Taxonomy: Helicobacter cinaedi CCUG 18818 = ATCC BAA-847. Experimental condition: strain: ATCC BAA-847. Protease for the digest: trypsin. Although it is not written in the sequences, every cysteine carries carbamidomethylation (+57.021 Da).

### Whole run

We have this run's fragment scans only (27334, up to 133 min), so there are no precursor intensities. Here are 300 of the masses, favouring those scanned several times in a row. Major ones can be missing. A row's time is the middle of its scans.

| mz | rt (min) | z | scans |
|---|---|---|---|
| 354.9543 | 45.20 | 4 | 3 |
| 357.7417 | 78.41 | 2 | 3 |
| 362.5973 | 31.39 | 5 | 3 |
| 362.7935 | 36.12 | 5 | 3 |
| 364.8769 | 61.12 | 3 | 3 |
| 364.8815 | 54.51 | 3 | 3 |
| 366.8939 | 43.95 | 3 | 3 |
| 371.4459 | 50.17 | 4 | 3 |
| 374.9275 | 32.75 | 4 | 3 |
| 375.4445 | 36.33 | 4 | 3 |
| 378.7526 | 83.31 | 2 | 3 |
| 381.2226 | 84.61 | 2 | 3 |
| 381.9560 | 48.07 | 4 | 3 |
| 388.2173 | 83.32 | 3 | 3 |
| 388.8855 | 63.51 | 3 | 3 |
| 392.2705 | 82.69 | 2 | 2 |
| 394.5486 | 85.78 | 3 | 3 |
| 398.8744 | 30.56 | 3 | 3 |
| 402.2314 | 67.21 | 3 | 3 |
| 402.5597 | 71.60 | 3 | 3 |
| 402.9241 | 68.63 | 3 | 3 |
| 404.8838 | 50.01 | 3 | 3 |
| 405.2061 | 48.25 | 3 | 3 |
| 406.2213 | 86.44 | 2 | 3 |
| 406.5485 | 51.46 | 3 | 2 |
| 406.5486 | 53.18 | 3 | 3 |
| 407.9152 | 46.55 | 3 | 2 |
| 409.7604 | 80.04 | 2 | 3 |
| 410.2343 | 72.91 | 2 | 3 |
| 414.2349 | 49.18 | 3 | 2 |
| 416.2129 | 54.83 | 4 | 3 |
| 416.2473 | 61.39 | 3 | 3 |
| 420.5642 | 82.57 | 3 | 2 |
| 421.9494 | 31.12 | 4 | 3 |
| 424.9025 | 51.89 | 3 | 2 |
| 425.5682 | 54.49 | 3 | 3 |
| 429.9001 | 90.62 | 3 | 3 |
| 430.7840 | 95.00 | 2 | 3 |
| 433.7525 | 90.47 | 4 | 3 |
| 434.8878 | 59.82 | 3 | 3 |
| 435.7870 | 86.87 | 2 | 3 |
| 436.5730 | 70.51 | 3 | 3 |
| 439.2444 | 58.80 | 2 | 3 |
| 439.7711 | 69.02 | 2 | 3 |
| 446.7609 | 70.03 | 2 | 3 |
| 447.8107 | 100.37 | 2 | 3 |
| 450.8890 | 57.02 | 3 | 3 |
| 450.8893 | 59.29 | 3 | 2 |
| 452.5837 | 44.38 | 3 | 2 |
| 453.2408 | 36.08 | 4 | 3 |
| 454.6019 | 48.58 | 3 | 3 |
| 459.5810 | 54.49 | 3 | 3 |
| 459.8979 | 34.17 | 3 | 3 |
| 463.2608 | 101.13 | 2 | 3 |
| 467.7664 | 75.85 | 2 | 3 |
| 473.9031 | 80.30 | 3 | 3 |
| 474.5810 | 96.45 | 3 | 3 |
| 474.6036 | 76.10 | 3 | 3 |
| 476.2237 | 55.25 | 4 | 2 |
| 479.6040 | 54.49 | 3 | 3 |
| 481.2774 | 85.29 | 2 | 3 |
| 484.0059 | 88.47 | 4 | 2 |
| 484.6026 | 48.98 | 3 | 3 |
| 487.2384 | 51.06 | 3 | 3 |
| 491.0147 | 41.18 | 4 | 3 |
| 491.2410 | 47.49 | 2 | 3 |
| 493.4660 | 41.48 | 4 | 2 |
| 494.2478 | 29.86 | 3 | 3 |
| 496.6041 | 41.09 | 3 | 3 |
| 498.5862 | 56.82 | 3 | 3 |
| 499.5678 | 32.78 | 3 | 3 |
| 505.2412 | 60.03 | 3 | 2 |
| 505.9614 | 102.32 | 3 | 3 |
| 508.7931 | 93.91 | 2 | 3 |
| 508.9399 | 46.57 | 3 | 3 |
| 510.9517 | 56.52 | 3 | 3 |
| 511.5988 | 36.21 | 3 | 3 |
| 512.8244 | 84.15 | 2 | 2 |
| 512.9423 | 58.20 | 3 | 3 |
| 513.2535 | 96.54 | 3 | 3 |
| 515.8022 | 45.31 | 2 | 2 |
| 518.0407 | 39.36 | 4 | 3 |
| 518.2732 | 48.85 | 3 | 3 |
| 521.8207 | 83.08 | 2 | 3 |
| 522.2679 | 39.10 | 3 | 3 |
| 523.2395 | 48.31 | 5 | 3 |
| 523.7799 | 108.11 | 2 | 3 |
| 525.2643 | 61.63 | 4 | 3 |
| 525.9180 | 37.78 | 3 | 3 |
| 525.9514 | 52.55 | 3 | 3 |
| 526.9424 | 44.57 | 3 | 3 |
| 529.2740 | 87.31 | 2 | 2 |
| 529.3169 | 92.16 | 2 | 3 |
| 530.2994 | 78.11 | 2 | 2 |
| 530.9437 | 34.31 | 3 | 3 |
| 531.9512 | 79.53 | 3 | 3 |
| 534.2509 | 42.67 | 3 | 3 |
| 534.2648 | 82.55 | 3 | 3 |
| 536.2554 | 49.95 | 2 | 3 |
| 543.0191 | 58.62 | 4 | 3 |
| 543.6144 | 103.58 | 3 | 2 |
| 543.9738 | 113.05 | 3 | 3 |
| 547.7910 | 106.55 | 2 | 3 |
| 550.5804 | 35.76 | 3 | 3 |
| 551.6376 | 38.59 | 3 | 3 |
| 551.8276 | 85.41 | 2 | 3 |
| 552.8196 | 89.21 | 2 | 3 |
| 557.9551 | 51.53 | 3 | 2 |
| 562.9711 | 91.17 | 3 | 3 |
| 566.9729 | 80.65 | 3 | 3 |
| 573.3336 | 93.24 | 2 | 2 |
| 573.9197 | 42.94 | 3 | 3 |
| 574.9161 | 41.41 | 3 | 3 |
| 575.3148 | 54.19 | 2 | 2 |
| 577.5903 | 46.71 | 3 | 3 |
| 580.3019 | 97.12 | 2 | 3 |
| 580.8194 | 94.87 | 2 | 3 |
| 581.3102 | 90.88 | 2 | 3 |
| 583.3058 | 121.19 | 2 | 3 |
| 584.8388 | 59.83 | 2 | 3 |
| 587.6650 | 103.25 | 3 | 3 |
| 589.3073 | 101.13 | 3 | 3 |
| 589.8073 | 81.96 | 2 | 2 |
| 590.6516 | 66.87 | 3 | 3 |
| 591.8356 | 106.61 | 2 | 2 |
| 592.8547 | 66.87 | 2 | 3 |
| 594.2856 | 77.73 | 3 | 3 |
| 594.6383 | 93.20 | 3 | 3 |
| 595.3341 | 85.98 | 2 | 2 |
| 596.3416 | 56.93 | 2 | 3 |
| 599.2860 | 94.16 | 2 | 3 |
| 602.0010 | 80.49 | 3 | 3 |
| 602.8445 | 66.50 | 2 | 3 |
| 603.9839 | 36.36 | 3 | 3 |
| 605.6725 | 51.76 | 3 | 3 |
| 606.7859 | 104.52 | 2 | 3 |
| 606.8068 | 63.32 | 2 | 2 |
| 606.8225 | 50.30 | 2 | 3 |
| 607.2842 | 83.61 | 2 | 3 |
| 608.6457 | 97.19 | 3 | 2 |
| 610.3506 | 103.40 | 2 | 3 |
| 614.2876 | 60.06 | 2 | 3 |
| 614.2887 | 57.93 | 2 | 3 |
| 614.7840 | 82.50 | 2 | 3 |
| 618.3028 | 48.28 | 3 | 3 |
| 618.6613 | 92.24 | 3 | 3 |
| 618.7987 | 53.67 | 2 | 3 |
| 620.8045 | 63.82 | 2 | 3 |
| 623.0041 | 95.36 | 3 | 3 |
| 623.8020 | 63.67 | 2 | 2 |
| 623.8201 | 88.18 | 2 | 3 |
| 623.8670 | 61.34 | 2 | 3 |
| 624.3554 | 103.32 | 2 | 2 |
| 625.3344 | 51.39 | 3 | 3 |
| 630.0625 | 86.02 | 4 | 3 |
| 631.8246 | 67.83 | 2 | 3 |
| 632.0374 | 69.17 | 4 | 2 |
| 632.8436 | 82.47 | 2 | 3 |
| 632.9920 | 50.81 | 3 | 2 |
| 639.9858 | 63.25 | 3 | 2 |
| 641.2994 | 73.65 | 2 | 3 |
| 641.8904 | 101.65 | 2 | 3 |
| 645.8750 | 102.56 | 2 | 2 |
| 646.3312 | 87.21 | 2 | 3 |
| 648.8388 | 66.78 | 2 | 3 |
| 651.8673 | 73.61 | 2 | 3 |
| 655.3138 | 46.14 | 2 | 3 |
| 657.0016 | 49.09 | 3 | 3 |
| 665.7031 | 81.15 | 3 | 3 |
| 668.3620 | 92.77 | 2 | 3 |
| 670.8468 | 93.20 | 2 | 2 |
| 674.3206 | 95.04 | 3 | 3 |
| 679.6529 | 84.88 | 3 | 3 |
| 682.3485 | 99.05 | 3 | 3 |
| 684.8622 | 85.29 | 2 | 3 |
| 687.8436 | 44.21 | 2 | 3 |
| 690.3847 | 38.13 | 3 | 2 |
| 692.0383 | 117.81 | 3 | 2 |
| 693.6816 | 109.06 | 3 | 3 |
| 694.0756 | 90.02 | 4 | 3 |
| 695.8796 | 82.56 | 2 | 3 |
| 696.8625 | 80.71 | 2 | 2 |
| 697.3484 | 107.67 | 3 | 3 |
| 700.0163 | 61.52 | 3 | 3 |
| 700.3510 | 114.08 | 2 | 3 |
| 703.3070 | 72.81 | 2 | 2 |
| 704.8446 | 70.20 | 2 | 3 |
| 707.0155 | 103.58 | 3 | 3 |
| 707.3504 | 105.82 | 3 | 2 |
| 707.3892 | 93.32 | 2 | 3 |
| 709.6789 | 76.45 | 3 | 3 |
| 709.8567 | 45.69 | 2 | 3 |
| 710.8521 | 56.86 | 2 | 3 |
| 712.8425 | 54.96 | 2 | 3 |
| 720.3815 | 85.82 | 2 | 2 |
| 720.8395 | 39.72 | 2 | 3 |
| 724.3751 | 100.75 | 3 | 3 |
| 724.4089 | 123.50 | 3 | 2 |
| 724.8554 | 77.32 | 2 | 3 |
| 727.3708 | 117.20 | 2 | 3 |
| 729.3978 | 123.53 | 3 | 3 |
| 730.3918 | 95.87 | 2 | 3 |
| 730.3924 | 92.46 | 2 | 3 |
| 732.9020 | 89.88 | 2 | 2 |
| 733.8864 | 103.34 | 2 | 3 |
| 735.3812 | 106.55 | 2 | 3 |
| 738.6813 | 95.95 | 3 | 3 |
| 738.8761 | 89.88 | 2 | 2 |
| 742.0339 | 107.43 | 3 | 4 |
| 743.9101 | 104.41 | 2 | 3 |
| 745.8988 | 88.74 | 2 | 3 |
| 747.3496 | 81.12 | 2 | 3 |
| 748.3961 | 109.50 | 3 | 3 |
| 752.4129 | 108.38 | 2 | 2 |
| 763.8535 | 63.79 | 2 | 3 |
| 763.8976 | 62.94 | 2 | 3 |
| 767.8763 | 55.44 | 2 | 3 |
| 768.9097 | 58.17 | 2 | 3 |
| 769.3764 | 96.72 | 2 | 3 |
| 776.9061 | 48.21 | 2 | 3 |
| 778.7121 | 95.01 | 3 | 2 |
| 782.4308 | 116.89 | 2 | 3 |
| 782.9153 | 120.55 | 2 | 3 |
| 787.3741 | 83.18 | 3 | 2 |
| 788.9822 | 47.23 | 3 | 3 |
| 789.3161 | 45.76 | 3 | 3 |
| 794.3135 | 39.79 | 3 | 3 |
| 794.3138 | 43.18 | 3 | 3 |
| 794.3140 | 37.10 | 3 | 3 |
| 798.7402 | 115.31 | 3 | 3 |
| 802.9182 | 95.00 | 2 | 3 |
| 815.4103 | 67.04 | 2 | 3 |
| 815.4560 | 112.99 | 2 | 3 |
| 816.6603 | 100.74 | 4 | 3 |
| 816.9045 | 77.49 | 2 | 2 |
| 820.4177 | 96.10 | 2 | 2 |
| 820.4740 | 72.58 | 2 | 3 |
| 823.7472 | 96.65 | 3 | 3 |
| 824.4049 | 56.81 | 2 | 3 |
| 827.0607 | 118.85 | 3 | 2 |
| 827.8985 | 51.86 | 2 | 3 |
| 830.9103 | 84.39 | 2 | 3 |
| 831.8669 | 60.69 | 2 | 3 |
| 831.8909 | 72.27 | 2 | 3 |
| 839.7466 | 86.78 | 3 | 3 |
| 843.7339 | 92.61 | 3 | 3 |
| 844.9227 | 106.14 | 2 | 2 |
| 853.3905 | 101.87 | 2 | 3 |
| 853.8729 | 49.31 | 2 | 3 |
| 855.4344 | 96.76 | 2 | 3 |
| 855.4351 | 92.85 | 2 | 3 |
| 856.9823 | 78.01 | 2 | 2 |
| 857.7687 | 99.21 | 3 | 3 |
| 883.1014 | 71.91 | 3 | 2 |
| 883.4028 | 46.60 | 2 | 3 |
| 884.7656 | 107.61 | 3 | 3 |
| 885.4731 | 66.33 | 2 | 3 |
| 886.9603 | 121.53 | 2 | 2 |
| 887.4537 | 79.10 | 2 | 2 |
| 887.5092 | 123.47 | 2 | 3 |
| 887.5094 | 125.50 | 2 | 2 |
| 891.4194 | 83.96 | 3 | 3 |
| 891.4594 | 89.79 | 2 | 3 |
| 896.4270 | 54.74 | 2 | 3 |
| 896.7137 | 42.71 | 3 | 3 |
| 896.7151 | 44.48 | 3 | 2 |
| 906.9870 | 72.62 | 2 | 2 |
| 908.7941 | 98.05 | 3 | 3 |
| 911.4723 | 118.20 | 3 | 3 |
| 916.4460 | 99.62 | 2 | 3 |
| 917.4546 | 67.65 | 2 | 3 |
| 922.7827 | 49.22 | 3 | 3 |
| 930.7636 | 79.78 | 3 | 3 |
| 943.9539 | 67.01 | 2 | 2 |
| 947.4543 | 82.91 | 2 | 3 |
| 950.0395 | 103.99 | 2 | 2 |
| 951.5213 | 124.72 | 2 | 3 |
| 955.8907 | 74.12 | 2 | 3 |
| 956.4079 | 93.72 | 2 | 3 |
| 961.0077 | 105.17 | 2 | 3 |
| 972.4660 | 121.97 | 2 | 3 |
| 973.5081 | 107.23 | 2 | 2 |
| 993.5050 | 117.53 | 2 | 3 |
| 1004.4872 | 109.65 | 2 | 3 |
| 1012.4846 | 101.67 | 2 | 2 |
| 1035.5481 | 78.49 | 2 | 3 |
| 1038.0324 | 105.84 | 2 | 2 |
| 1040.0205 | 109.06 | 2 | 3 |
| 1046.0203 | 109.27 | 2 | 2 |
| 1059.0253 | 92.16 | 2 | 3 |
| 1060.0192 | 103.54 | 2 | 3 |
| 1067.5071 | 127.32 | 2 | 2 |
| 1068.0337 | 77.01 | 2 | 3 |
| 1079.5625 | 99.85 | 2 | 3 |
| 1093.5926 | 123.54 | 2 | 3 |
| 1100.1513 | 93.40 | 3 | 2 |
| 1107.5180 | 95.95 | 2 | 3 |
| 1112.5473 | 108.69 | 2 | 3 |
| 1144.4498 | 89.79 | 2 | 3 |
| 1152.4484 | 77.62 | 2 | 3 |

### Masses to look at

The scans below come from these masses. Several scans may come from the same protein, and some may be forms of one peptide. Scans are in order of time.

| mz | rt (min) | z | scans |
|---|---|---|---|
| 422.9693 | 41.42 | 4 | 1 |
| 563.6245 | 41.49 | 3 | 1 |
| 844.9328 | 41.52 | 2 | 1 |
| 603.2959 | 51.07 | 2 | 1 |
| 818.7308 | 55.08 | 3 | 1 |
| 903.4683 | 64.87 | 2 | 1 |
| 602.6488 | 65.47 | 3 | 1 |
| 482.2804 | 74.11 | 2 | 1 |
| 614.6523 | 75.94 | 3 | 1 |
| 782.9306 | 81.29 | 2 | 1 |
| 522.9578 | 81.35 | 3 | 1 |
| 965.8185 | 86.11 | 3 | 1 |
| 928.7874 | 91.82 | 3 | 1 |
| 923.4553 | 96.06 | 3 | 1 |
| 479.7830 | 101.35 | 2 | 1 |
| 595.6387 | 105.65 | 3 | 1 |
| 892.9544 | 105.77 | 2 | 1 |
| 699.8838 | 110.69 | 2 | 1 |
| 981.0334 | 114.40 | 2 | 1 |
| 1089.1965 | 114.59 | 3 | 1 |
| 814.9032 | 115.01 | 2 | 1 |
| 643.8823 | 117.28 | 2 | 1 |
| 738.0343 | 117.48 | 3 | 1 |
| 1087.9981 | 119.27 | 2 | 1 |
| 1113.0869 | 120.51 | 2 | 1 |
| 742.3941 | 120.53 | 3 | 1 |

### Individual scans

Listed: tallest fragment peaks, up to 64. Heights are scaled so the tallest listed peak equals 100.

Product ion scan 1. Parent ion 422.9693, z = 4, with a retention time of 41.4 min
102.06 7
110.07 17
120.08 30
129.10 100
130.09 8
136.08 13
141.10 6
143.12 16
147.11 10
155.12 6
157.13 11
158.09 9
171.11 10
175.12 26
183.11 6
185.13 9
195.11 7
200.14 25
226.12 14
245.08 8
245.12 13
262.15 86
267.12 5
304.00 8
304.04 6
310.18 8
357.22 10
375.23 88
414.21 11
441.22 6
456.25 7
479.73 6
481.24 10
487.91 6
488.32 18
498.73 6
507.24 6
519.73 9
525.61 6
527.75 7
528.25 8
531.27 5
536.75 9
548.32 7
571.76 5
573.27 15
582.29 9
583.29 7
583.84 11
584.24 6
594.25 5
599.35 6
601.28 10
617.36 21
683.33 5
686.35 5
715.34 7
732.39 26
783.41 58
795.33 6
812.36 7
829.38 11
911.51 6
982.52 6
Ions assigned: Imm-E 102.06; y1-17 158.09; y1 175.12; a2 200.14; int(DE) 245.08; y2-17 245.12; y2 262.15; y3-18 357.22; y3 375.23; y12(3+) 487.91; y4 488.32; y13(3+) 525.61; b9-18(2+) 527.75; b9-17(2+) 528.25; b9(2+) 536.75; y5-18 599.35; b10(2+) 601.28; y5 617.36; b6 715.34; y6 732.39; b7-17 812.36; b7 829.38
Putative peptide: NIRDESNKDELLSR
Confidence in the match: 0.99
Source protein: Phenylalanine--tRNA ligase beta subunit (pheT, A0AAI8MMG0)

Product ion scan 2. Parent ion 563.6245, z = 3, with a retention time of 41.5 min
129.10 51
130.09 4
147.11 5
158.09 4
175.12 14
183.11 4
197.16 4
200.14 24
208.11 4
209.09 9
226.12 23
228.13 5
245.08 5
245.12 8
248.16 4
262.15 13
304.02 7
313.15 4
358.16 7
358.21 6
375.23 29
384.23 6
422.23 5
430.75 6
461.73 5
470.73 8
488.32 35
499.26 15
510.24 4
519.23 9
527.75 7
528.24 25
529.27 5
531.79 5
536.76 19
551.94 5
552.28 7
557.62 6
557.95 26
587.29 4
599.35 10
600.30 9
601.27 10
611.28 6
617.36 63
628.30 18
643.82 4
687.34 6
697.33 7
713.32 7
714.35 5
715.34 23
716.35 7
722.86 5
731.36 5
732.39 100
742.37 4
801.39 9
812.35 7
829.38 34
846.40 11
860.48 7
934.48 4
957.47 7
The same neutral mass as scan 1, at another charge and at about the same time. Shared peaks include scan 1's b9(2+), b10(2+), y1, y2, y3, y4, y5 and y6.
Ions assigned: y1-17 158.09; y1 175.12; a2 200.14; b2 228.13; int(DE) 245.08; y2-17 245.12; y2 262.15; int(DEL) 358.16; y3-17 358.21; y3 375.23; b3 384.23; y7-17(2+) 422.23; y7(2+) 430.75; b8-17(2+) 470.73; y4 488.32; b4 499.26; b9-18(2+) 527.75; b9-17(2+) 528.24; b9(2+) 536.76; p-18(3+) 557.62; p-17(3+) 557.95; y10-17(2+) 587.29; y5-18 599.35; b10(2+) 601.27; b5-17 611.28; y5 617.36; b5 628.30; a6 687.34; b6-18 697.33; b6 715.34; y12-17(2+) 722.86; y6 732.39; a7 801.39; b7-17 812.35; b7 829.38; y7 860.48; b8 957.47
Putative peptide: NIRDESNKDELLSR
Confidence in the match: 0.99
Source protein: Phenylalanine--tRNA ligase beta subunit (pheT, A0AAI8MMG0)

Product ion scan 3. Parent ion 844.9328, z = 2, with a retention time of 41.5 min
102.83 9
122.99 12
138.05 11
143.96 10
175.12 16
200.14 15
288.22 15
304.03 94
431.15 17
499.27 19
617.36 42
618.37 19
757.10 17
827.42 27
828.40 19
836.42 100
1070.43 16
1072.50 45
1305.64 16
Same neutral mass as scan 2, at another charge and at about the same time. Recurring here: scan 2's b4, y1 and y5.
Ions assigned: y1 175.12; a2 200.14; b4 499.27; y5 617.36; p-17(2+) 836.42; b9 1072.50; y11 1305.64
Putative peptide: NIRDESNKDELLSR
Confidence in the match: 0.90
Source protein: Phenylalanine--tRNA ligase beta subunit (pheT, A0AAI8MMG0)

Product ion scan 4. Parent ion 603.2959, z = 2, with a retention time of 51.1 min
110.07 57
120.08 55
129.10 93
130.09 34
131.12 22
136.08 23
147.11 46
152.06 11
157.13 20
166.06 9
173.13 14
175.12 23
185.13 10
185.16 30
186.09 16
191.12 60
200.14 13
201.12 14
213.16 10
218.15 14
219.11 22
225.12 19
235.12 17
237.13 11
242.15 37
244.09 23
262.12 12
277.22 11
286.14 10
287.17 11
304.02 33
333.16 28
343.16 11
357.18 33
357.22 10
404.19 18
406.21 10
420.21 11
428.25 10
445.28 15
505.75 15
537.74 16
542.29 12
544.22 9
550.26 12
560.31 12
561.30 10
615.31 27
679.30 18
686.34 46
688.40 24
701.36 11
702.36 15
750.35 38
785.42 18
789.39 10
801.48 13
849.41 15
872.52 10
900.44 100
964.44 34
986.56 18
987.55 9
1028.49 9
Ions assigned: y1 175.12; b2-17 225.12; b2 242.15; b3 357.18; y3-64 357.22; y3-17 404.19; y9-18(2+) 537.74; y4 550.26; y5-64 615.31; y5 679.30; y6-64 686.34; y6 750.35; y7-64 785.42; y7 849.41; y8-64 900.44; y8 964.44
Putative peptide: IQDVAEEVM(+15.99)R
Confidence in the match: 0.99
Source protein: Phenylalanine--tRNA ligase beta subunit (pheT, A0AAI8MMG0)
Likely also present: AFNALKDNIAK (2+, m/z 602.84): y1 147.11; y2 218.15; b2 219.11; b3 333.16; y4 445.28; y5 560.31; y6 688.40; y7 801.48; y8 872.52; y9 986.56

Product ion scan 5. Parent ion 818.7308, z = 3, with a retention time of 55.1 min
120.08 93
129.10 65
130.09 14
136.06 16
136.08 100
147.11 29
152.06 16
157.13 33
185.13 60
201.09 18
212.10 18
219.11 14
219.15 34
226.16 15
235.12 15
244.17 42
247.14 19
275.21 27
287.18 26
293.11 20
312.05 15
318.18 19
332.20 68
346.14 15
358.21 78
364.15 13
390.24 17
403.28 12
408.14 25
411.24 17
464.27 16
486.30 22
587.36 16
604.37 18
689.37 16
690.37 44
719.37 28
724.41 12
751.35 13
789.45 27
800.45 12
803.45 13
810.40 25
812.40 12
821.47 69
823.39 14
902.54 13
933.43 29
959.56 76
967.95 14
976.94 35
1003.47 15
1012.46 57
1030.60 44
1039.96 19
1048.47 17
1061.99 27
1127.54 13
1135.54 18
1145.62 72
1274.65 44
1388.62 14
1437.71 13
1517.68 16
Ions assigned: Imm-F 120.08; y1-18 129.10; y1-17 130.09; Imm-Y 136.08; y1 147.11; a2 157.13; b2 185.13; int(PN) 212.10; int(AF) 219.11; int(FV-28) 219.15; int(KP) 226.16; int(PH) 235.12; int(FV) 247.14; int(AFV) 318.18; b3 332.20; y3 358.21; y7(2+) 411.24; int(PHTK) 464.27; y4 486.30; y5 587.36; y6 724.41; y7-18 803.45; y7 821.47; y13(2+) 823.39; y15(2+) 933.43; y16-18(2+) 967.95; y16(2+) 976.94; y17-18(2+) 1003.47; y17(2+) 1012.46; y18(2+) 1061.99; y9-17 1127.54; y19(2+) 1135.54; y11 1388.62; y12 1517.68
Putative peptide: LAFVASGYKEDECYPHTKPNK
Confidence in the match: 0.95
Source protein: Phenylalanine--tRNA ligase beta subunit (pheT, A0AAI8MMG0)
Likely also present: EAYEDAGLNATIDKK (2+, m/z 819.41): b2 201.09; y2 275.21; b3 364.15; y3 390.24; y5 604.37; y7 789.45; y11 1145.62

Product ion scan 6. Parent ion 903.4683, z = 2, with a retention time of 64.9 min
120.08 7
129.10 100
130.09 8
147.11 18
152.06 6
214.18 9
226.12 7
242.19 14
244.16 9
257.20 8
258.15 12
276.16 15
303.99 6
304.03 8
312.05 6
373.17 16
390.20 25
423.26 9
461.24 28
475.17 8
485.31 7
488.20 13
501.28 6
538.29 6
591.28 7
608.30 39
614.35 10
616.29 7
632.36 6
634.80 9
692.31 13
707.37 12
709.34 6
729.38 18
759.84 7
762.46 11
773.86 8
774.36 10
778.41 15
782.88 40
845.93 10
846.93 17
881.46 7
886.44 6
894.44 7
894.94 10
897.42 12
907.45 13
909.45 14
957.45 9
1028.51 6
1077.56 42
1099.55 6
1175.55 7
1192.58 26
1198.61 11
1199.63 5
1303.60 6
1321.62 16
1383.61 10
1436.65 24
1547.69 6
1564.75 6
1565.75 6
Ions assigned: Imm-F 120.08; y1-18 129.10; y1-17 130.09; y1 147.11; b2 242.19; int(KK) 257.20; y2-18 258.15; y2 276.16; y3-17 373.17; y3 390.20; y4 461.24; b4 485.31; int(KDEN(+0.98)) 488.20; y5-17 591.28; y5 608.30; b5 614.35; y6 707.37; b6 729.38; y14-18(2+) 773.86; y14-17(2+) 774.36; y7 778.41; y14(2+) 782.88; y15(2+) 846.93; b8-18 881.46; y8 907.45; b9 1028.51; y10 1077.56; b10 1099.55; y11-17 1175.55; y11 1192.58; b11 1198.61; y12-18 1303.60; y12 1321.62; y13 1436.65; y14 1564.75; y14 M+1 1565.75
Putative peptide: IKKDEN(+0.98)GLEAVFANEK
Confidence in the match: 0.99
Source protein: Phenylalanine--tRNA ligase beta subunit (pheT, A0AAI8MMG0)

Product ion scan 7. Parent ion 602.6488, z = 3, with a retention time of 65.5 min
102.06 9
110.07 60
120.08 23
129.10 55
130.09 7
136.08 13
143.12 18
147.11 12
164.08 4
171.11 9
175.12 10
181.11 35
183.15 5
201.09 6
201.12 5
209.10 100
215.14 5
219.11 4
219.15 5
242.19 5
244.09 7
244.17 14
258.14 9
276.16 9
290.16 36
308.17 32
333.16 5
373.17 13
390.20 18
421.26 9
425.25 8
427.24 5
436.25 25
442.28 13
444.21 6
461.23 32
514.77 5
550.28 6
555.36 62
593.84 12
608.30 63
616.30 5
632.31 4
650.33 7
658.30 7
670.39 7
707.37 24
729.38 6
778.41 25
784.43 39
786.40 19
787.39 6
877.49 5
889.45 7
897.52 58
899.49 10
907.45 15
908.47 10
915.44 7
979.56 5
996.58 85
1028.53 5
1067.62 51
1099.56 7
Same neutral mass as scan 6, at another charge. The peaks in common include scan 6's y1, y2, y3, y4, y5, y6, y7 and y8.
Ions assigned: Imm-E 102.06; Imm-F 120.08; y1-18 129.10; y1-17 130.09; y1 147.11; b2 242.19; y2-18 258.14; y2 276.16; int(FAN) 333.16; y3-17 373.17; y3 390.20; y4-17 444.21; y4 461.23; b9(2+) 514.77; b10(2+) 550.28; y5 608.30; y6 707.37; b6 729.38; y7 778.41; b7 786.40; y8-18 889.45; b8 899.49; y8 907.45; b9 1028.53; b10 1099.56
Putative peptide: IKKDEN(+0.98)GLEAVFANEK
Confidence in the match: 0.80
Source protein: Phenylalanine--tRNA ligase beta subunit (pheT, A0AAI8MMG0), if the peptide is right

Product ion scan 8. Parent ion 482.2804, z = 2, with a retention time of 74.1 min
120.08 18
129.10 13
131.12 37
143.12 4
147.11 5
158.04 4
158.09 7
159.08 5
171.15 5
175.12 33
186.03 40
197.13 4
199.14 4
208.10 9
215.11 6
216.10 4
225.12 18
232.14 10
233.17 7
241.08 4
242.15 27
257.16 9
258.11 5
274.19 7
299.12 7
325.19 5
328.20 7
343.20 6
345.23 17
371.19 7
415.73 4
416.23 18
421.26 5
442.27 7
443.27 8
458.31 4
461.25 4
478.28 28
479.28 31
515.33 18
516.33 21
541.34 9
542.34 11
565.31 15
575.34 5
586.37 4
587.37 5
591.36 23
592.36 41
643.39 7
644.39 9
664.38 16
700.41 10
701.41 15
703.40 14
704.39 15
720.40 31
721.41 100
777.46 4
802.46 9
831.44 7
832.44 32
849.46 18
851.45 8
Ions assigned: Imm-F 120.08; y1-17 158.09; y1 175.12; b2-17 225.12; b2 242.15; y2-17 257.16; y2 274.19; a3 343.20; b3 371.19; y7-18(2+) 415.73; y7-18(2+) M+1 416.23; y3 421.26; y4-17 461.25; y4 478.28; y5 591.36; y5 M+1 592.36; y6 720.40; y6 M+1 721.41; y7-17 831.44; y7-17 M+1 832.44
Putative peptide: LQELGFVR with an M+2 precursor
Confidence in the match: 0.99
Source protein: Phenylalanine--tRNA ligase beta subunit (pheT, A0AAI8MMG0)

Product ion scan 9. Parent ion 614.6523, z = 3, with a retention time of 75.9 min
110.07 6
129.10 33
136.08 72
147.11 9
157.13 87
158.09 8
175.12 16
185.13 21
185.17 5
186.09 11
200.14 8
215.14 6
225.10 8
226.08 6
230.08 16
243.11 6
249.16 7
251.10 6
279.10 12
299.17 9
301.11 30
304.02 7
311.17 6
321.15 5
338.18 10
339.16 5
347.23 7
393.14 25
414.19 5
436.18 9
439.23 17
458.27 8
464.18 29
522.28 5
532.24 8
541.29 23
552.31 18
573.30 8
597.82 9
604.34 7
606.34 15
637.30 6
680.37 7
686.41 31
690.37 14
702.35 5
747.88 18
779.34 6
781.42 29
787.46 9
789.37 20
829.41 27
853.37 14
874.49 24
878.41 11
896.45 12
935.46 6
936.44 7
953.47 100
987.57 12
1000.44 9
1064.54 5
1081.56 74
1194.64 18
Ions assigned: Imm-Y 136.08; a2 157.13; y1-17 158.09; y1 175.12; b2 185.13; int(NA) 186.09; int(LT) 215.14; int(DN) 230.08; int(YD-28) 251.10; int(YD) 279.10; int(NAI) 299.17; int(DNA) 301.11; y2-17 321.15; y2 338.18; int(YDN) 393.14; y3 439.23; int(YDNA) 464.18; y9(2+) 541.29; y4 552.31; y10(2+) 597.82; y5 680.37; y12(2+) 690.37; y13(2+) 747.88; y6 781.42; y14(2+) 829.41; y7 896.45; y8-18 935.46; y8-17 936.44; y8 953.47; y9-17 1064.54; y9 1081.56; y10 1194.64
Putative peptide: ALYDNAIKGDTQLTYR
Confidence in the match: 0.99
Source protein: Phenylalanine--tRNA ligase beta subunit (pheT, A0AAI8MMG0)

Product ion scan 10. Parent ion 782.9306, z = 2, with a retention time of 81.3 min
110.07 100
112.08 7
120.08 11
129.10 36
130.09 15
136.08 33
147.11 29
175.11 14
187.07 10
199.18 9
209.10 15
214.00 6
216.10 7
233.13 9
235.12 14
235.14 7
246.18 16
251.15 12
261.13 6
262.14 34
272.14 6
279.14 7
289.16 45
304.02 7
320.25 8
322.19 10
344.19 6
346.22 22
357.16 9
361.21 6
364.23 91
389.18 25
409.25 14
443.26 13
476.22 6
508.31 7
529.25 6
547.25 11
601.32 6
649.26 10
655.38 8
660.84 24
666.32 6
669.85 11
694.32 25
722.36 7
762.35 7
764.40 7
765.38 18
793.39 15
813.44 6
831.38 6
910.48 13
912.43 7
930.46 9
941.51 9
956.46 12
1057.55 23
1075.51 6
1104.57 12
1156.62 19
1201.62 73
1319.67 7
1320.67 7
Ions assigned: Imm-H 110.07; Imm-F 120.08; y1-18 129.10; y1-17 130.09; Imm-Y 136.08; y1 147.11; a2 199.18; int(QS) 216.10; int(PY-28) 233.13; int(HP) 235.12; y2 246.18; int(LH) 251.15; int(PY) 261.13; b3-18 346.22; b3 364.23; int(PYQ) 389.18; y3 409.25; int(PYQS) 476.22; y4 508.31; int(PYQSA) 547.25; y10(2+) 601.32; y5 655.38; y11-18(2+) 660.84; y11(2+) 669.85; int(PYQSAF) 694.32; b8 910.48; y8 941.51; b9 1057.55; y9 1104.57; b10 1156.62; y10 1201.62; b11 1319.67; y11-18 1320.67
Putative peptide: ILHPYQSAFVYVK
Confidence in the match: 0.99
Source protein: Phenylalanine--tRNA ligase beta subunit (pheT, A0AAI8MMG0)

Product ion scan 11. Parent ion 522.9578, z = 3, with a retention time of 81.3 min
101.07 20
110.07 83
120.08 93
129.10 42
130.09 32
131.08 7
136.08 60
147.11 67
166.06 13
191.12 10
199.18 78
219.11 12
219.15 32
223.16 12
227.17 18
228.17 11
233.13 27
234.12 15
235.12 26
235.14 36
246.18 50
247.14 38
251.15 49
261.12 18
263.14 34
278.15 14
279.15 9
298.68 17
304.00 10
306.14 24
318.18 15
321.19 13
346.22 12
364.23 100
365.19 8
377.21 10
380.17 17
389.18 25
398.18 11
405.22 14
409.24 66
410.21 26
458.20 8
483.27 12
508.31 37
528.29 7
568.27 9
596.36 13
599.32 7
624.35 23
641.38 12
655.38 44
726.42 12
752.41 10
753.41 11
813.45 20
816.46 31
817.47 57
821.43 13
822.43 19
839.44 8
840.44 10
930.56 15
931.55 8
Ions assigned: Imm-Q 101.07; Imm-H 110.07; Imm-F 120.08; y1-18 129.10; y1-17 130.09; Imm-Y 136.08; y1 147.11; int(AF-28) 191.12; a2 199.18; int(AF) 219.11; int(FV-28) 219.15; int(LH-28) 223.16; b2 227.17; int(PY-28) 233.13; int(HP) 235.12; int(VY-28) 235.14; y2 246.18; int(FV) 247.14; int(LH) 251.15; int(PY) 261.12; int(VY) 263.14; int(SAF) 306.14; int(AFV) 318.18; b3-18 346.22; b3 364.23; int(PYQ) 389.18; int(HPY) 398.18; int(SAFV) 405.22; y3 409.24; int(FVY) 410.21; y4 508.31; a5 596.36; b5 624.35; y5 655.38; y6 726.42; b6 752.41; b6 M+1 753.41; y7 813.45; b7-18 821.43; b7-18 M+1 822.43; b7 839.44; b7 M+1 840.44
Putative peptide: ILHPYQSAFVYVK with an M+2 precursor
Confidence in the match: 0.99
Source protein: Phenylalanine--tRNA ligase beta subunit (pheT, A0AAI8MMG0)

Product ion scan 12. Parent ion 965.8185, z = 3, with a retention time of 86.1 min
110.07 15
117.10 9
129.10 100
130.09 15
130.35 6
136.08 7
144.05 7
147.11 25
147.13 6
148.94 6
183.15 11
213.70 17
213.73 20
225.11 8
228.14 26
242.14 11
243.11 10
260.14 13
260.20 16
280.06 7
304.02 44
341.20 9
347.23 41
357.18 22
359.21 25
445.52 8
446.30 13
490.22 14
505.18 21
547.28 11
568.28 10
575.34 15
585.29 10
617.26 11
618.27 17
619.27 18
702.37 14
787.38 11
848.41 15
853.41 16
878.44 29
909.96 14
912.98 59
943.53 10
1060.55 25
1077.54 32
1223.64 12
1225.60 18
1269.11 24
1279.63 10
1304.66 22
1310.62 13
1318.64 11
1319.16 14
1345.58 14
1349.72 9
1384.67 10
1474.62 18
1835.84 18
Ions assigned: Imm-H 110.07; y1-18 129.10; y1-17 130.09; Imm-Y 136.08; y1 147.11; int(NI) 228.14; b2-18 242.14; b2-17 243.11; b2 260.14; y2 260.20; b3-18 341.20; y3 347.23; b3 359.21; y4 446.30; b5 547.28; y5 575.34; b15-18(2+) 787.38; b8 848.41; b16(2+) 853.41; y8 878.44; b17(2+) 909.96; b10 1060.55; y10 1077.54; b11 1223.64; b23(2+) 1225.60; y24(2+) 1269.11; y12 1304.66; b25(2+) 1318.64
Putative peptide: KMVSTSDVLVYSGSHNIAQSTDEVSIK
Confidence in the match: 0.99
Source protein: Phenylalanine--tRNA ligase beta subunit (pheT, A0AAI8MMG0)

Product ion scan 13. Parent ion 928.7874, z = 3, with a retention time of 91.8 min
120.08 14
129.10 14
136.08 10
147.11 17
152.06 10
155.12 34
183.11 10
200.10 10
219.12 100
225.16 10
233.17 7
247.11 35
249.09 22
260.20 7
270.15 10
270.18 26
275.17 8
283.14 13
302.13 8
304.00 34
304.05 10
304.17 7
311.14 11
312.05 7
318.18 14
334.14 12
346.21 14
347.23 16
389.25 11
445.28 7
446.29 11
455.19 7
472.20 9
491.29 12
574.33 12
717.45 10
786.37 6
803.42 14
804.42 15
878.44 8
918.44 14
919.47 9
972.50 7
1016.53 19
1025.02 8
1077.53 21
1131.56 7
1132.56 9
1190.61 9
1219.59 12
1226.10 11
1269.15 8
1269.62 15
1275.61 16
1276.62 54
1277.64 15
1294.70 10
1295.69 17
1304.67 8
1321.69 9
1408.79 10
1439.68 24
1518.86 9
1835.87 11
Ions assigned: y1-18 129.10; Imm-Y 136.08; y1 147.11; b2-64 183.11; a2 219.12; b2 247.11; y2 260.20; b3 334.14; y3 347.23; y4 446.29; y8 878.44; y17(2+) 918.44; y10 1077.53; y21(2+) 1131.56; y11 1190.61; y24(2+) 1269.15; y12 1304.67; y17 1835.87
Putative peptide: M(+15.99)VSTSDVLVYSGSHNIAQSTDEVSIK with an M+1 precursor
Confidence in the match: 0.90
Source protein: Phenylalanine--tRNA ligase beta subunit (pheT, A0AAI8MMG0)

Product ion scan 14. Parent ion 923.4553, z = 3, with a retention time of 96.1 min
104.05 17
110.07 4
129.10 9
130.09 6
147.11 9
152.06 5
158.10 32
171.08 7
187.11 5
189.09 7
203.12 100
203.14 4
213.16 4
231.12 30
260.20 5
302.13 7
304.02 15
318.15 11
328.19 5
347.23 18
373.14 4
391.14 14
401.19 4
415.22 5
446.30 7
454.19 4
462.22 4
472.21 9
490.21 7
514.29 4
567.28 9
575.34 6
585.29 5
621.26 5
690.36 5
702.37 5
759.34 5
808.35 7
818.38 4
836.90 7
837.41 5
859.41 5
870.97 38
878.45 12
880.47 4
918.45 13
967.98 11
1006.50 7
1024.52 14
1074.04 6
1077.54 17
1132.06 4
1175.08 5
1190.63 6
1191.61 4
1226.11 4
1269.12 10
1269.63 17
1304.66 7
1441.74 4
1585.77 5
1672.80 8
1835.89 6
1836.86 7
Ions assigned: Imm-M 104.05; Imm-H 110.07; y1-18 129.10; y1-17 130.09; y1 147.11; int(ST-18) 171.08; int(VS) 187.11; int(ST) 189.09; a2 203.12; int(VL) 213.16; b2 231.12; y2 260.20; int(SDV) 302.13; b3 318.15; int(DVL) 328.19; y3 347.23; int(STSD) 391.14; b4-18 401.19; int(SDVL) 415.22; y4 446.30; y5 575.34; b6 621.26; y6 690.36; y16(2+) 836.90; y8 878.45; y17(2+) 918.45; y18(2+) 967.98; y9 1006.50; y19(2+) 1024.52; y20(2+) 1074.04; y10 1077.54; y22(2+) 1175.08; y11 1190.63; y24(2+) 1269.12; y12 1304.66; y13 1441.74; y15 1585.77; y16 1672.80; y17 1835.89
Putative peptide: MVSTSDVLVYSGSHNIAQSTDEVSIK with an M+1 precursor
Confidence in the match: 0.99
Source protein: Phenylalanine--tRNA ligase beta subunit (pheT, A0AAI8MMG0)

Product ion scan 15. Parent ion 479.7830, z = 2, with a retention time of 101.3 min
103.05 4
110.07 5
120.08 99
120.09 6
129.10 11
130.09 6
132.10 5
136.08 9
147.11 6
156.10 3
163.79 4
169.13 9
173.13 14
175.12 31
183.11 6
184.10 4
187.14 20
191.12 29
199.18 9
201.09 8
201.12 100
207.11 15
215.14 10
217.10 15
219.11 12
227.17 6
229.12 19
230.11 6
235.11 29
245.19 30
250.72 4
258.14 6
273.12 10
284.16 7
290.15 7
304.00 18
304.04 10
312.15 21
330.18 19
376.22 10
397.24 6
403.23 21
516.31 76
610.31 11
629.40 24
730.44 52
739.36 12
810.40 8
Ions assigned: y1 175.12; int(LT-28) 187.14; int(IL-28) 199.18; a2 201.12; int(LT) 215.14; int(IL) 227.17; b2 229.12; y2-17 273.12; y2 290.15; b3-18 312.15; y3 403.23; y4 516.31; y5 629.40; y6 730.44
Putative peptide: DLTILIDR
Confidence in the match: 0.99
Source protein: Phenylalanine--tRNA ligase beta subunit (pheT, A0AAI8MMG0)

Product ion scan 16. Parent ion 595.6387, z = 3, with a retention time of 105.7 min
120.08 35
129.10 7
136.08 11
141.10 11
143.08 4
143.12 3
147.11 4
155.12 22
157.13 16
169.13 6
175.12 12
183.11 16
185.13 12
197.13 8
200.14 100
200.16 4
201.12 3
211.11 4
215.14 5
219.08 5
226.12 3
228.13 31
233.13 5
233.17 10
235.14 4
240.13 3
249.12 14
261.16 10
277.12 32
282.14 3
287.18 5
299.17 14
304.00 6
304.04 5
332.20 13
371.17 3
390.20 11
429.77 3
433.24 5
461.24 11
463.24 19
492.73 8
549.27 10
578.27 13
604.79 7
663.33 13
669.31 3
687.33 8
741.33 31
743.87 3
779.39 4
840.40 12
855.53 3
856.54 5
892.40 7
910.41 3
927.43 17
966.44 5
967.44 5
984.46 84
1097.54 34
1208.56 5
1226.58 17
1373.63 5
Ions assigned: Imm-F 120.08; Imm-Y 136.08; int(IA-28) 157.13; y1 175.12; int(IA) 185.13; a2 200.14; b2-17 211.11; b2 228.13; int(LF-28) 233.17; int(FE-28) 249.12; int(LF) 261.16; int(FE) 277.12; b3-17 282.14; b3 299.17; int(ALF) 332.20; y5(2+) 371.17; int(LFE) 390.20; int(ALFE) 461.24; y3 463.24; y8(2+) 492.73; y9(2+) 549.27; y4 578.27; y10-18(2+) 604.79; y11(2+) 687.33; y5 741.33; y12(2+) 743.87; y13(2+) 779.39; y6 840.40; y7-17 910.41; y7 927.43; y8-18 966.44; y8-18 M+1 967.44; y8 984.46; y9 1097.54; y10-18 1208.56; y10 1226.58
Putative peptide: NIALFEIGSVYDCKR
Confidence in the match: 0.99
Source protein: Phenylalanine--tRNA ligase beta subunit (pheT, A0AAI8MMG0)

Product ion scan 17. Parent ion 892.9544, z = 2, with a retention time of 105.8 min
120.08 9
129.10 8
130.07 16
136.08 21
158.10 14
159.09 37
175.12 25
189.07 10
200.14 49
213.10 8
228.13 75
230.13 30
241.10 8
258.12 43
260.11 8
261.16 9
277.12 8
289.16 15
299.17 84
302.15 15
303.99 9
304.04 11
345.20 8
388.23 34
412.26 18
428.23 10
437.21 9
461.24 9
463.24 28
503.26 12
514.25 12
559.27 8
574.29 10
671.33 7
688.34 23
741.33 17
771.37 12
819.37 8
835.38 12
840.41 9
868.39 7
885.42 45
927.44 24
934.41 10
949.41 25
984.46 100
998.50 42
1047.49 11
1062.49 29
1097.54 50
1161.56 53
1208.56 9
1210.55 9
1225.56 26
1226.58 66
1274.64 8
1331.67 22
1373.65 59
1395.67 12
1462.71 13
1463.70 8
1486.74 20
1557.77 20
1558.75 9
Same neutral mass as scan 16, at another charge and at about the same time. The peaks in common include that scan's y1, y3, y5, y6, y7, y8, y9 and y10.
Ions assigned: Imm-F 120.08; Imm-Y 136.08; y1 175.12; a2 200.14; b2 228.13; int(LF) 261.16; int(FE) 277.12; b3 299.17; b4 412.26; int(ALFE) 461.24; y3 463.24; y5 741.33; y6 840.41; y7 927.44; y8 984.46; y9 1097.54; y10 1226.58; y11 1373.65; y12 1486.74; y13 1557.77
Putative peptide: NIALFEIGSVYDCKR
Confidence in the match: 0.99
Source protein: Phenylalanine--tRNA ligase beta subunit (pheT, A0AAI8MMG0)

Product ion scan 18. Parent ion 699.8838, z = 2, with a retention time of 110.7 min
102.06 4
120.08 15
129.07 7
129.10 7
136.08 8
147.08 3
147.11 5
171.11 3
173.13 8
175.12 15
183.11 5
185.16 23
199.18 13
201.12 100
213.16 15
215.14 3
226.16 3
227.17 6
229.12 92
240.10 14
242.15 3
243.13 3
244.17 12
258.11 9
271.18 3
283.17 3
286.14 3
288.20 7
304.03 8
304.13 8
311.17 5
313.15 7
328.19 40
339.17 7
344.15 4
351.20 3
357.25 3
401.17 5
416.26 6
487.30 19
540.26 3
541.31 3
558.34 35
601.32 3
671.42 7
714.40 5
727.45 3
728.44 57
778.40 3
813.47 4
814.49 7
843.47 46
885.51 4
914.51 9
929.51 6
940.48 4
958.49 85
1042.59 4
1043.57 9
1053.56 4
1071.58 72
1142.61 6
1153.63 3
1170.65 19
Ions assigned: int(GL) 171.11; y1 175.12; int(IV-28) 185.16; a2 201.12; int(IV) 213.16; b2 229.12; int(QL) 242.15; y2-17 271.18; int(N(+0.98)GL) 286.14; y2 288.20; b3 328.19; int(LDN(+0.98)) 344.15; int(LDN(+0.98)G) 401.17; y3 416.26; y4 487.30; y5-17 541.31; y5 558.34; y6 671.42; y7 728.44; y8 843.47; y9-18 940.48; y9 958.49; y10-18 1053.56; y10 1071.58; y11-17 1153.63; y11 1170.65
Putative peptide: DIVLDN(+0.98)GLAAQLR
Confidence in the match: 0.99
Source protein: Phenylalanine--tRNA ligase beta subunit (pheT, A0AAI8MMG0)

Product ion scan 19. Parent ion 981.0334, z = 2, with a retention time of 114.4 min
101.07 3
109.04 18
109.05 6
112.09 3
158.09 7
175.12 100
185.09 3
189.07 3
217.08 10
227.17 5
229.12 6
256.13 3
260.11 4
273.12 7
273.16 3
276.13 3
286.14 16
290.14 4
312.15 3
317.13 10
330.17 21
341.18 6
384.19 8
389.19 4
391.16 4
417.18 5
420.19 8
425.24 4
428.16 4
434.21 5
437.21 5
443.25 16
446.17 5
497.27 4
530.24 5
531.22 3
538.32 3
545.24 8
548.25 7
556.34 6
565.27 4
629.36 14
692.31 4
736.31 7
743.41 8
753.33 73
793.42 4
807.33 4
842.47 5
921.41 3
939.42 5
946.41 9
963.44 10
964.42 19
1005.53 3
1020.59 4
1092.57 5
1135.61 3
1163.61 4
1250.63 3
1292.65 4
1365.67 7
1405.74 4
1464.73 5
Ions assigned: b2 217.08; b3-18 312.15; b3 330.17; b4-18 425.24; b4 443.25; b5-18 538.32; b5 556.34; y6 629.36; y7 743.41; y8 842.47; y9 1005.53; y10 1092.57; y11 1163.61; y12 1292.65; y13 1405.74
Putative peptide: SEILIIEASYVNPNSLAK
Confidence in the match: 0.99
Source protein: Phenylalanine--tRNA ligase beta subunit (pheT, A0AAI8MMG0)

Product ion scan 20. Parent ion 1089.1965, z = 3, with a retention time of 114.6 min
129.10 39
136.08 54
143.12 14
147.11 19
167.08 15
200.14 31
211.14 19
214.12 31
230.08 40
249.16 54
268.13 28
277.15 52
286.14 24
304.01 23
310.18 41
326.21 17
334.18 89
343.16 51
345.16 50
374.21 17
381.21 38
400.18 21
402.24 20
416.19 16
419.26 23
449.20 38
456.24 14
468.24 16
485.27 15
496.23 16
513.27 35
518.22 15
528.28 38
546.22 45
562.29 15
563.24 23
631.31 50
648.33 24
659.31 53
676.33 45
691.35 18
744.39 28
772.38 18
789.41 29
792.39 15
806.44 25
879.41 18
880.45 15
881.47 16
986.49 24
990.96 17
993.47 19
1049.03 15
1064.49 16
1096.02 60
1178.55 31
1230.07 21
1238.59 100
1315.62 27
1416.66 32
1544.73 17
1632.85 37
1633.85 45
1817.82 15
Ions assigned: y1-18 129.10; Imm-Y 136.08; y1 147.11; int(IP) 211.14; int(DN) 230.08; a2 249.16; b2 277.15; int(GID) 286.14; y2 310.18; b3 334.18; int(IDN) 343.16; int(PLY) 374.21; y3 381.21; int(GIDN) 400.18; int(YGID) 449.20; int(IDNI) 456.24; y4 528.28; b5 562.29; a6 648.33; b6-17 659.31; b6 676.33; y5 691.35; b7-17 772.38; b7 789.41; y6 792.39; y7 879.41; y16(2+) 990.96; y8 993.47; y18(2+) 1096.02; y10 1178.55; y21-17(2+) 1230.07; y21(2+) 1238.59; y11 1315.62; y12 1416.66; y13 1544.73; y15 1817.82
Putative peptide: IYGIDNIPSTPLYCLQTHNANSTYFAYK with an M+1 precursor
Confidence in the match: 0.99
Source protein: Phenylalanine--tRNA ligase beta subunit (pheT, A0AAI8MMG0)

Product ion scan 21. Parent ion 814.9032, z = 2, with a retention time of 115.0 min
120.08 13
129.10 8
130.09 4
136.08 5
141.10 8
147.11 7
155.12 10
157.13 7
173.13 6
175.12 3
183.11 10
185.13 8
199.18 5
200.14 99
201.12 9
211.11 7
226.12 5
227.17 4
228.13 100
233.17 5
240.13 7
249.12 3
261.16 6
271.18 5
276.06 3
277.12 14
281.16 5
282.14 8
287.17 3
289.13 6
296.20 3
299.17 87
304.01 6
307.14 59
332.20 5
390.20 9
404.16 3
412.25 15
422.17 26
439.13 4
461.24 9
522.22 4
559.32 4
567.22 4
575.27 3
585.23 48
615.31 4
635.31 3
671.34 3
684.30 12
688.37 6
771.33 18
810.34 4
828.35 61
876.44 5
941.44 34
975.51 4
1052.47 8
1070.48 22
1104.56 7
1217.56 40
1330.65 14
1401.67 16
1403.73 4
Compared with scan 17, the neutral mass is about 156.10 Da lighter. The peaks in common include scan 17's b2, b3 and b4. Moved by the same mass: that scan's y3 to 307.14 (y2 here), y5 to 585.23 (y4 here), y6 to 684.30 (y5 here), y7 to 771.33 (y6 here), y8 to 828.35 (y7 here).
Ions assigned: Imm-F 120.08; y1-18 129.10; y1-17 130.09; Imm-Y 136.08; y1 147.11; int(IA-28) 157.13; int(IA) 185.13; a2 200.14; b2-17 211.11; b2 228.13; int(LF-28) 233.17; int(FE-28) 249.12; int(LF) 261.16; a3 271.18; int(DC) 276.06; int(FE) 277.12; b3-18 281.16; b3-17 282.14; y2-18 289.13; b3 299.17; y2 307.14; int(ALF) 332.20; int(LFE) 390.20; y3-18 404.16; b4 412.25; y3 422.17; int(YDC) 439.13; int(ALFE) 461.24; b5 559.32; y4-18 567.22; y4 585.23; b6-17 671.34; y5 684.30; b6 688.37; y6 771.33; y7-18 810.34; y7 828.35; y8 941.44; y9-18 1052.47; y9 1070.48; y10 1217.56; y12 1401.67
Putative peptide: NIALFEIGSVYDCK
Confidence in the match: 0.99
Source protein: Phenylalanine--tRNA ligase beta subunit (pheT, A0AAI8MMG0)

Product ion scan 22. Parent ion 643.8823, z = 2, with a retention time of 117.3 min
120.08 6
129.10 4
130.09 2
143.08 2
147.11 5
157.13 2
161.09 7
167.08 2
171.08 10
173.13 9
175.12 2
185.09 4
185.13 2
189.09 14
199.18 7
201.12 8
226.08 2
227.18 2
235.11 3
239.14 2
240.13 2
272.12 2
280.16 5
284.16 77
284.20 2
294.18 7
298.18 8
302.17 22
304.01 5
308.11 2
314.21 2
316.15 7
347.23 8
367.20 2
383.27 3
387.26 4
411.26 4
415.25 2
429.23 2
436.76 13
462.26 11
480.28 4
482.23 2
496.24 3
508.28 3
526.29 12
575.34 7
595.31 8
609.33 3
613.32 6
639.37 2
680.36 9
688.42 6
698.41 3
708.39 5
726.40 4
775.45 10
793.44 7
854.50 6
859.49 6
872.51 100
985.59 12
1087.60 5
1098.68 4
Ions assigned: y1-18 129.10; y1-17 130.09; y1 147.11; a2 161.09; int(PS-18) 167.08; b2-18 171.08; int(PS) 185.09; b2 189.09; int(LL-28) 199.18; int(LL) 227.18; int(LPS-18) 280.16; b3-18 284.16; int(LPS) 298.18; b3 302.17; int(SLL) 314.21; y3 347.23; a4 387.26; int(SLLP) 411.26; b4 415.25; y8(2+) 436.76; y4 462.26; int(PSLLD) 526.29; y5 575.34; int(PSLLDS) 613.32; y6 688.42; y7 775.45; y8-18 854.50; y8 872.51; y9 985.59; y10 1098.68
Putative peptide: TSLLPSLLDSIK
Confidence in the match: 0.99
Source protein: Phenylalanine--tRNA ligase beta subunit (pheT, A0AAI8MMG0)
Likely also present: SLDISLLEELR (2+, m/z 644.36): y1 175.12; b2 201.12; b3 316.15; b4 429.23; y7 859.49; y9 1087.60

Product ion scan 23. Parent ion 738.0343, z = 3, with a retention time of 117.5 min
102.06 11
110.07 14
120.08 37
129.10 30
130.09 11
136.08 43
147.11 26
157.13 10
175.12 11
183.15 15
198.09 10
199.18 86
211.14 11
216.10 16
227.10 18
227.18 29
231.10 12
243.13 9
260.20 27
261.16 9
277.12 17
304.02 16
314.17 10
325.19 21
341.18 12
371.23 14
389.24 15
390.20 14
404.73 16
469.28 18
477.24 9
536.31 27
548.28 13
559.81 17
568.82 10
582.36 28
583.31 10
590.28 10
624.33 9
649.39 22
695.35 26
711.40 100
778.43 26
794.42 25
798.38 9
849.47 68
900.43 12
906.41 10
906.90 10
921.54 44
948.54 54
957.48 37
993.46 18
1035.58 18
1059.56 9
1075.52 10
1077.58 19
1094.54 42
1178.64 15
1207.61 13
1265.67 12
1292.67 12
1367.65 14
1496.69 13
Ions assigned: Imm-E 102.06; Imm-H 110.07; Imm-F 120.08; Imm-Y 136.08; y1 175.12; a2 199.18; b2 227.18; y4 477.24; y5 548.28; y6 695.35; y7 794.42; y13(2+) 798.38; y15(2+) 900.43; y8 957.48; y17(2+) 993.46; y9 1094.54; y10 1207.61; y11 1367.65; y12 1496.69
Putative peptide: LIAN(+0.98)GFVECIHYVFASSQR
Confidence in the match: 0.90
Source protein: Phenylalanine--tRNA ligase beta subunit (pheT, A0AAI8MMG0)

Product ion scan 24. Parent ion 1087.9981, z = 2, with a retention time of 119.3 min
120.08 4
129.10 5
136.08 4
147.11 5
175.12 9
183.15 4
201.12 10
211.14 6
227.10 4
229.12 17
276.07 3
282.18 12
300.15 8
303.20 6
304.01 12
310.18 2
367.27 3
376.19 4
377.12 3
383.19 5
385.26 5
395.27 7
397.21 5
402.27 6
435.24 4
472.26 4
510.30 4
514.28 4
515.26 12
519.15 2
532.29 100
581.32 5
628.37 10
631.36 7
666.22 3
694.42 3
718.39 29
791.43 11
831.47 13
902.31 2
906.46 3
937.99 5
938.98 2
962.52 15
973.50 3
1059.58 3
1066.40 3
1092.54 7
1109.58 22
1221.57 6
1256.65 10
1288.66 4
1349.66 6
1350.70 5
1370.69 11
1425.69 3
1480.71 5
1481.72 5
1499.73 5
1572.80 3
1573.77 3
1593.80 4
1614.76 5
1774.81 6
Ions assigned: Imm-F 120.08; Imm-Y 136.08; y1 175.12; a2 201.12; b2 229.12; int(CD) 276.07; b3 300.15; int(TCD) 377.12; b4-18 383.19; y3 435.24; y4-18 514.28; y4-17 515.26; int(CDEN) 519.15; y4 532.29; y5 631.36; y6 718.39; y7 831.47; b8-17 902.31; y8 962.52; b9 1066.40; y9-17 1092.54; y9 1109.58; y10 1256.65; y11 1370.69; y12-18 1481.72; y12 1499.73; y13 1614.76; y14 1774.81
Putative peptide: LDATCDENFFMISVPPYR
Confidence in the match: 0.99
Source protein: Phenylalanine--tRNA ligase beta subunit (pheT, A0AAI8MMG0)

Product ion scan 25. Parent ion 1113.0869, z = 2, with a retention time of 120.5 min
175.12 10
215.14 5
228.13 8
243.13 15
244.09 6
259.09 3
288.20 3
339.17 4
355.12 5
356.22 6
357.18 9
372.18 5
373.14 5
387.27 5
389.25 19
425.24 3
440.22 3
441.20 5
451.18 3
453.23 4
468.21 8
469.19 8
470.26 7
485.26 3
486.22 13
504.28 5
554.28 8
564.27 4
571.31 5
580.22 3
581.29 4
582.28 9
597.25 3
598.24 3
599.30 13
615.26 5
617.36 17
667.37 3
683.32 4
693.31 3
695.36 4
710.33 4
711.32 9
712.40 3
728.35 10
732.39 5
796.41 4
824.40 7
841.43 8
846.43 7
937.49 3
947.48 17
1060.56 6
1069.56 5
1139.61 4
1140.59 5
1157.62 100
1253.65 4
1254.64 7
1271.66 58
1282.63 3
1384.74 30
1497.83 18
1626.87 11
Ions assigned: y1 175.12; a2 215.14; int(NL) 228.13; b2 243.13; int(EN) 244.09; int(EE) 259.09; y2 288.20; int(ENL-18) 339.17; int(EEN-18) 355.12; int(LEL) 356.22; int(ENL) 357.18; b3 372.18; int(EEN) 373.14; y3 389.25; b4-18 468.21; b4-17 469.19; int(NLEL) 470.26; b4 486.22; y4 504.28; a5 571.31; b5-18 581.29; b5-17 582.28; b5 599.30; y5 617.36; b6-18 710.33; b6-17 711.32; b6 728.35; y6 732.39; b7-17 824.40; b7 841.43; y7 846.43; b8-17 937.49; y8 947.48; y9 1060.56; y10-18 1139.61; y10-17 1140.59; y10 1157.62; y11-18 1253.65; y11-17 1254.64; y11 1271.66; y12 1384.74; y13 1497.83; y14 1626.87
Putative peptide: LEENLELLNPITNDLDTLR
Confidence in the match: 0.99
Source protein: Phenylalanine--tRNA ligase beta subunit (pheT, A0AAI8MMG0)

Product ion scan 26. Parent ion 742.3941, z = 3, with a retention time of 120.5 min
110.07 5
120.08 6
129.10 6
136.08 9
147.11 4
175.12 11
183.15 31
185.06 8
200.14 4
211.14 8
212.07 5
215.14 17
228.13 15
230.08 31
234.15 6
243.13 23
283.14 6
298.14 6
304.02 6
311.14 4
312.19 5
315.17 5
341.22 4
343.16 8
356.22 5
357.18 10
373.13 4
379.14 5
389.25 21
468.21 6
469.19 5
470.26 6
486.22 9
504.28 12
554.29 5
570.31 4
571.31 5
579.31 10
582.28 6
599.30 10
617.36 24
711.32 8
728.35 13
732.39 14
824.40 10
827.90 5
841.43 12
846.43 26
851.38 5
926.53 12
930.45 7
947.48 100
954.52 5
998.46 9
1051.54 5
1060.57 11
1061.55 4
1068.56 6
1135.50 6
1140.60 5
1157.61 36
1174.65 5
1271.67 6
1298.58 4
Same neutral mass as scan 25, in a different charge state and at about the same time. The peaks in common include scan 25's y4, y5, y6, y7, y8, y9, y10 and y11.
Ions assigned: y1 175.12; int(PI-28) 183.15; int(NL-28) 200.14; int(PI) 211.14; a2 215.14; int(NL) 228.13; int(ND) 230.08; b2 243.13; int(PIT) 312.19; int(LLN) 341.22; int(NDL) 343.16; int(LEL) 356.22; int(ENL) 357.18; int(EEN) 373.13; y3 389.25; b4-18 468.21; b4-17 469.19; int(NLEL) 470.26; b4 486.22; y4 504.28; y10-18(2+) 570.31; a5 571.31; y10(2+) 579.31; b5-17 582.28; b5 599.30; y5 617.36; b6-17 711.32; b6 728.35; y6 732.39; b7-17 824.40; b7 841.43; y7 846.43; y8-17 930.45; y8 947.48; b8 954.52; y9 1060.57; b9 1068.56; y10-17 1140.60; y10 1157.61; y11 1271.67
Putative peptide: LEENLELLNPITNDLDTLR
Confidence in the match: 0.99
Source protein: Phenylalanine--tRNA ligase beta subunit (pheT, A0AAI8MMG0)

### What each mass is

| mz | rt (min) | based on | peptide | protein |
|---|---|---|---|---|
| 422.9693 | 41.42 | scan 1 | NIRDESNKDELLSR | pheT |
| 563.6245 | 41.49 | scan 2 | NIRDESNKDELLSR | pheT |
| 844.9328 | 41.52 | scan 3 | NIRDESNKDELLSR | pheT |
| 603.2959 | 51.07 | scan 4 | IQDVAEEVM(+15.99)R | pheT |
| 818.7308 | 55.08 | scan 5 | LAFVASGYKEDECYPHTKPNK | pheT |
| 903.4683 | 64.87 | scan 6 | IKKDEN(+0.98)GLEAVFANEK | pheT |
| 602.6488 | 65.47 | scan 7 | IKKDEN(+0.98)GLEAVFANEK (uncertain) | pheT, if the peptide is right |
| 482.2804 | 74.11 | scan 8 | LQELGFVR with an M+2 precursor | pheT |
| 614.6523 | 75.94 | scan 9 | ALYDNAIKGDTQLTYR | pheT |
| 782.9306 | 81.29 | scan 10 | ILHPYQSAFVYVK | pheT |
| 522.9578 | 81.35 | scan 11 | ILHPYQSAFVYVK with an M+2 precursor | pheT |
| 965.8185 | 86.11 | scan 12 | KMVSTSDVLVYSGSHNIAQSTDEVSIK | pheT |
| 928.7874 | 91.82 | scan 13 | M(+15.99)VSTSDVLVYSGSHNIAQSTDEVSIK with an M+1 precursor | pheT |
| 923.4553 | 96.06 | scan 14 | MVSTSDVLVYSGSHNIAQSTDEVSIK with an M+1 precursor | pheT |
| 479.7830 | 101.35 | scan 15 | DLTILIDR | pheT |
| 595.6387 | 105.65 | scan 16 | NIALFEIGSVYDCKR | pheT |
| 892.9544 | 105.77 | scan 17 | NIALFEIGSVYDCKR | pheT |
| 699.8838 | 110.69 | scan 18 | DIVLDN(+0.98)GLAAQLR | pheT |
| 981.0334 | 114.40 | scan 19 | SEILIIEASYVNPNSLAK | pheT |
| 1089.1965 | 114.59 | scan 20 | IYGIDNIPSTPLYCLQTHNANSTYFAYK with an M+1 precursor | pheT |
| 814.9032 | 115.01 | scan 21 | NIALFEIGSVYDCK | pheT |
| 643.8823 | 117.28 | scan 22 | TSLLPSLLDSIK | pheT |
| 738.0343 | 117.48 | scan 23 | LIAN(+0.98)GFVECIHYVFASSQR | pheT |
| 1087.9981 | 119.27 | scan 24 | LDATCDENFFMISVPPYR | pheT |
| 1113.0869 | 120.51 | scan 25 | LEENLELLNPITNDLDTLR | pheT |
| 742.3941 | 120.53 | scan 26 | LEENLELLNPITNDLDTLR | pheT |

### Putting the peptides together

- Scans 1, 2, 3, 4, 5, 6, 8, 9, 10, 11, 12, 13, 14, 15, 16, 17, 18, 19, 20, 21, 22, 23, 24, 25 and 26: 19 peptides of Phenylalanine--tRNA ligase beta subunit (pheT, A0AAI8MMG0). These scans cover residues 281-309, 326-359, 378-404, 434-451, 457-494, 503-560, 569-583, 589-609, 630-643, 651-663 and 710-717 of its 795 residues. Scan 7 may belong here too.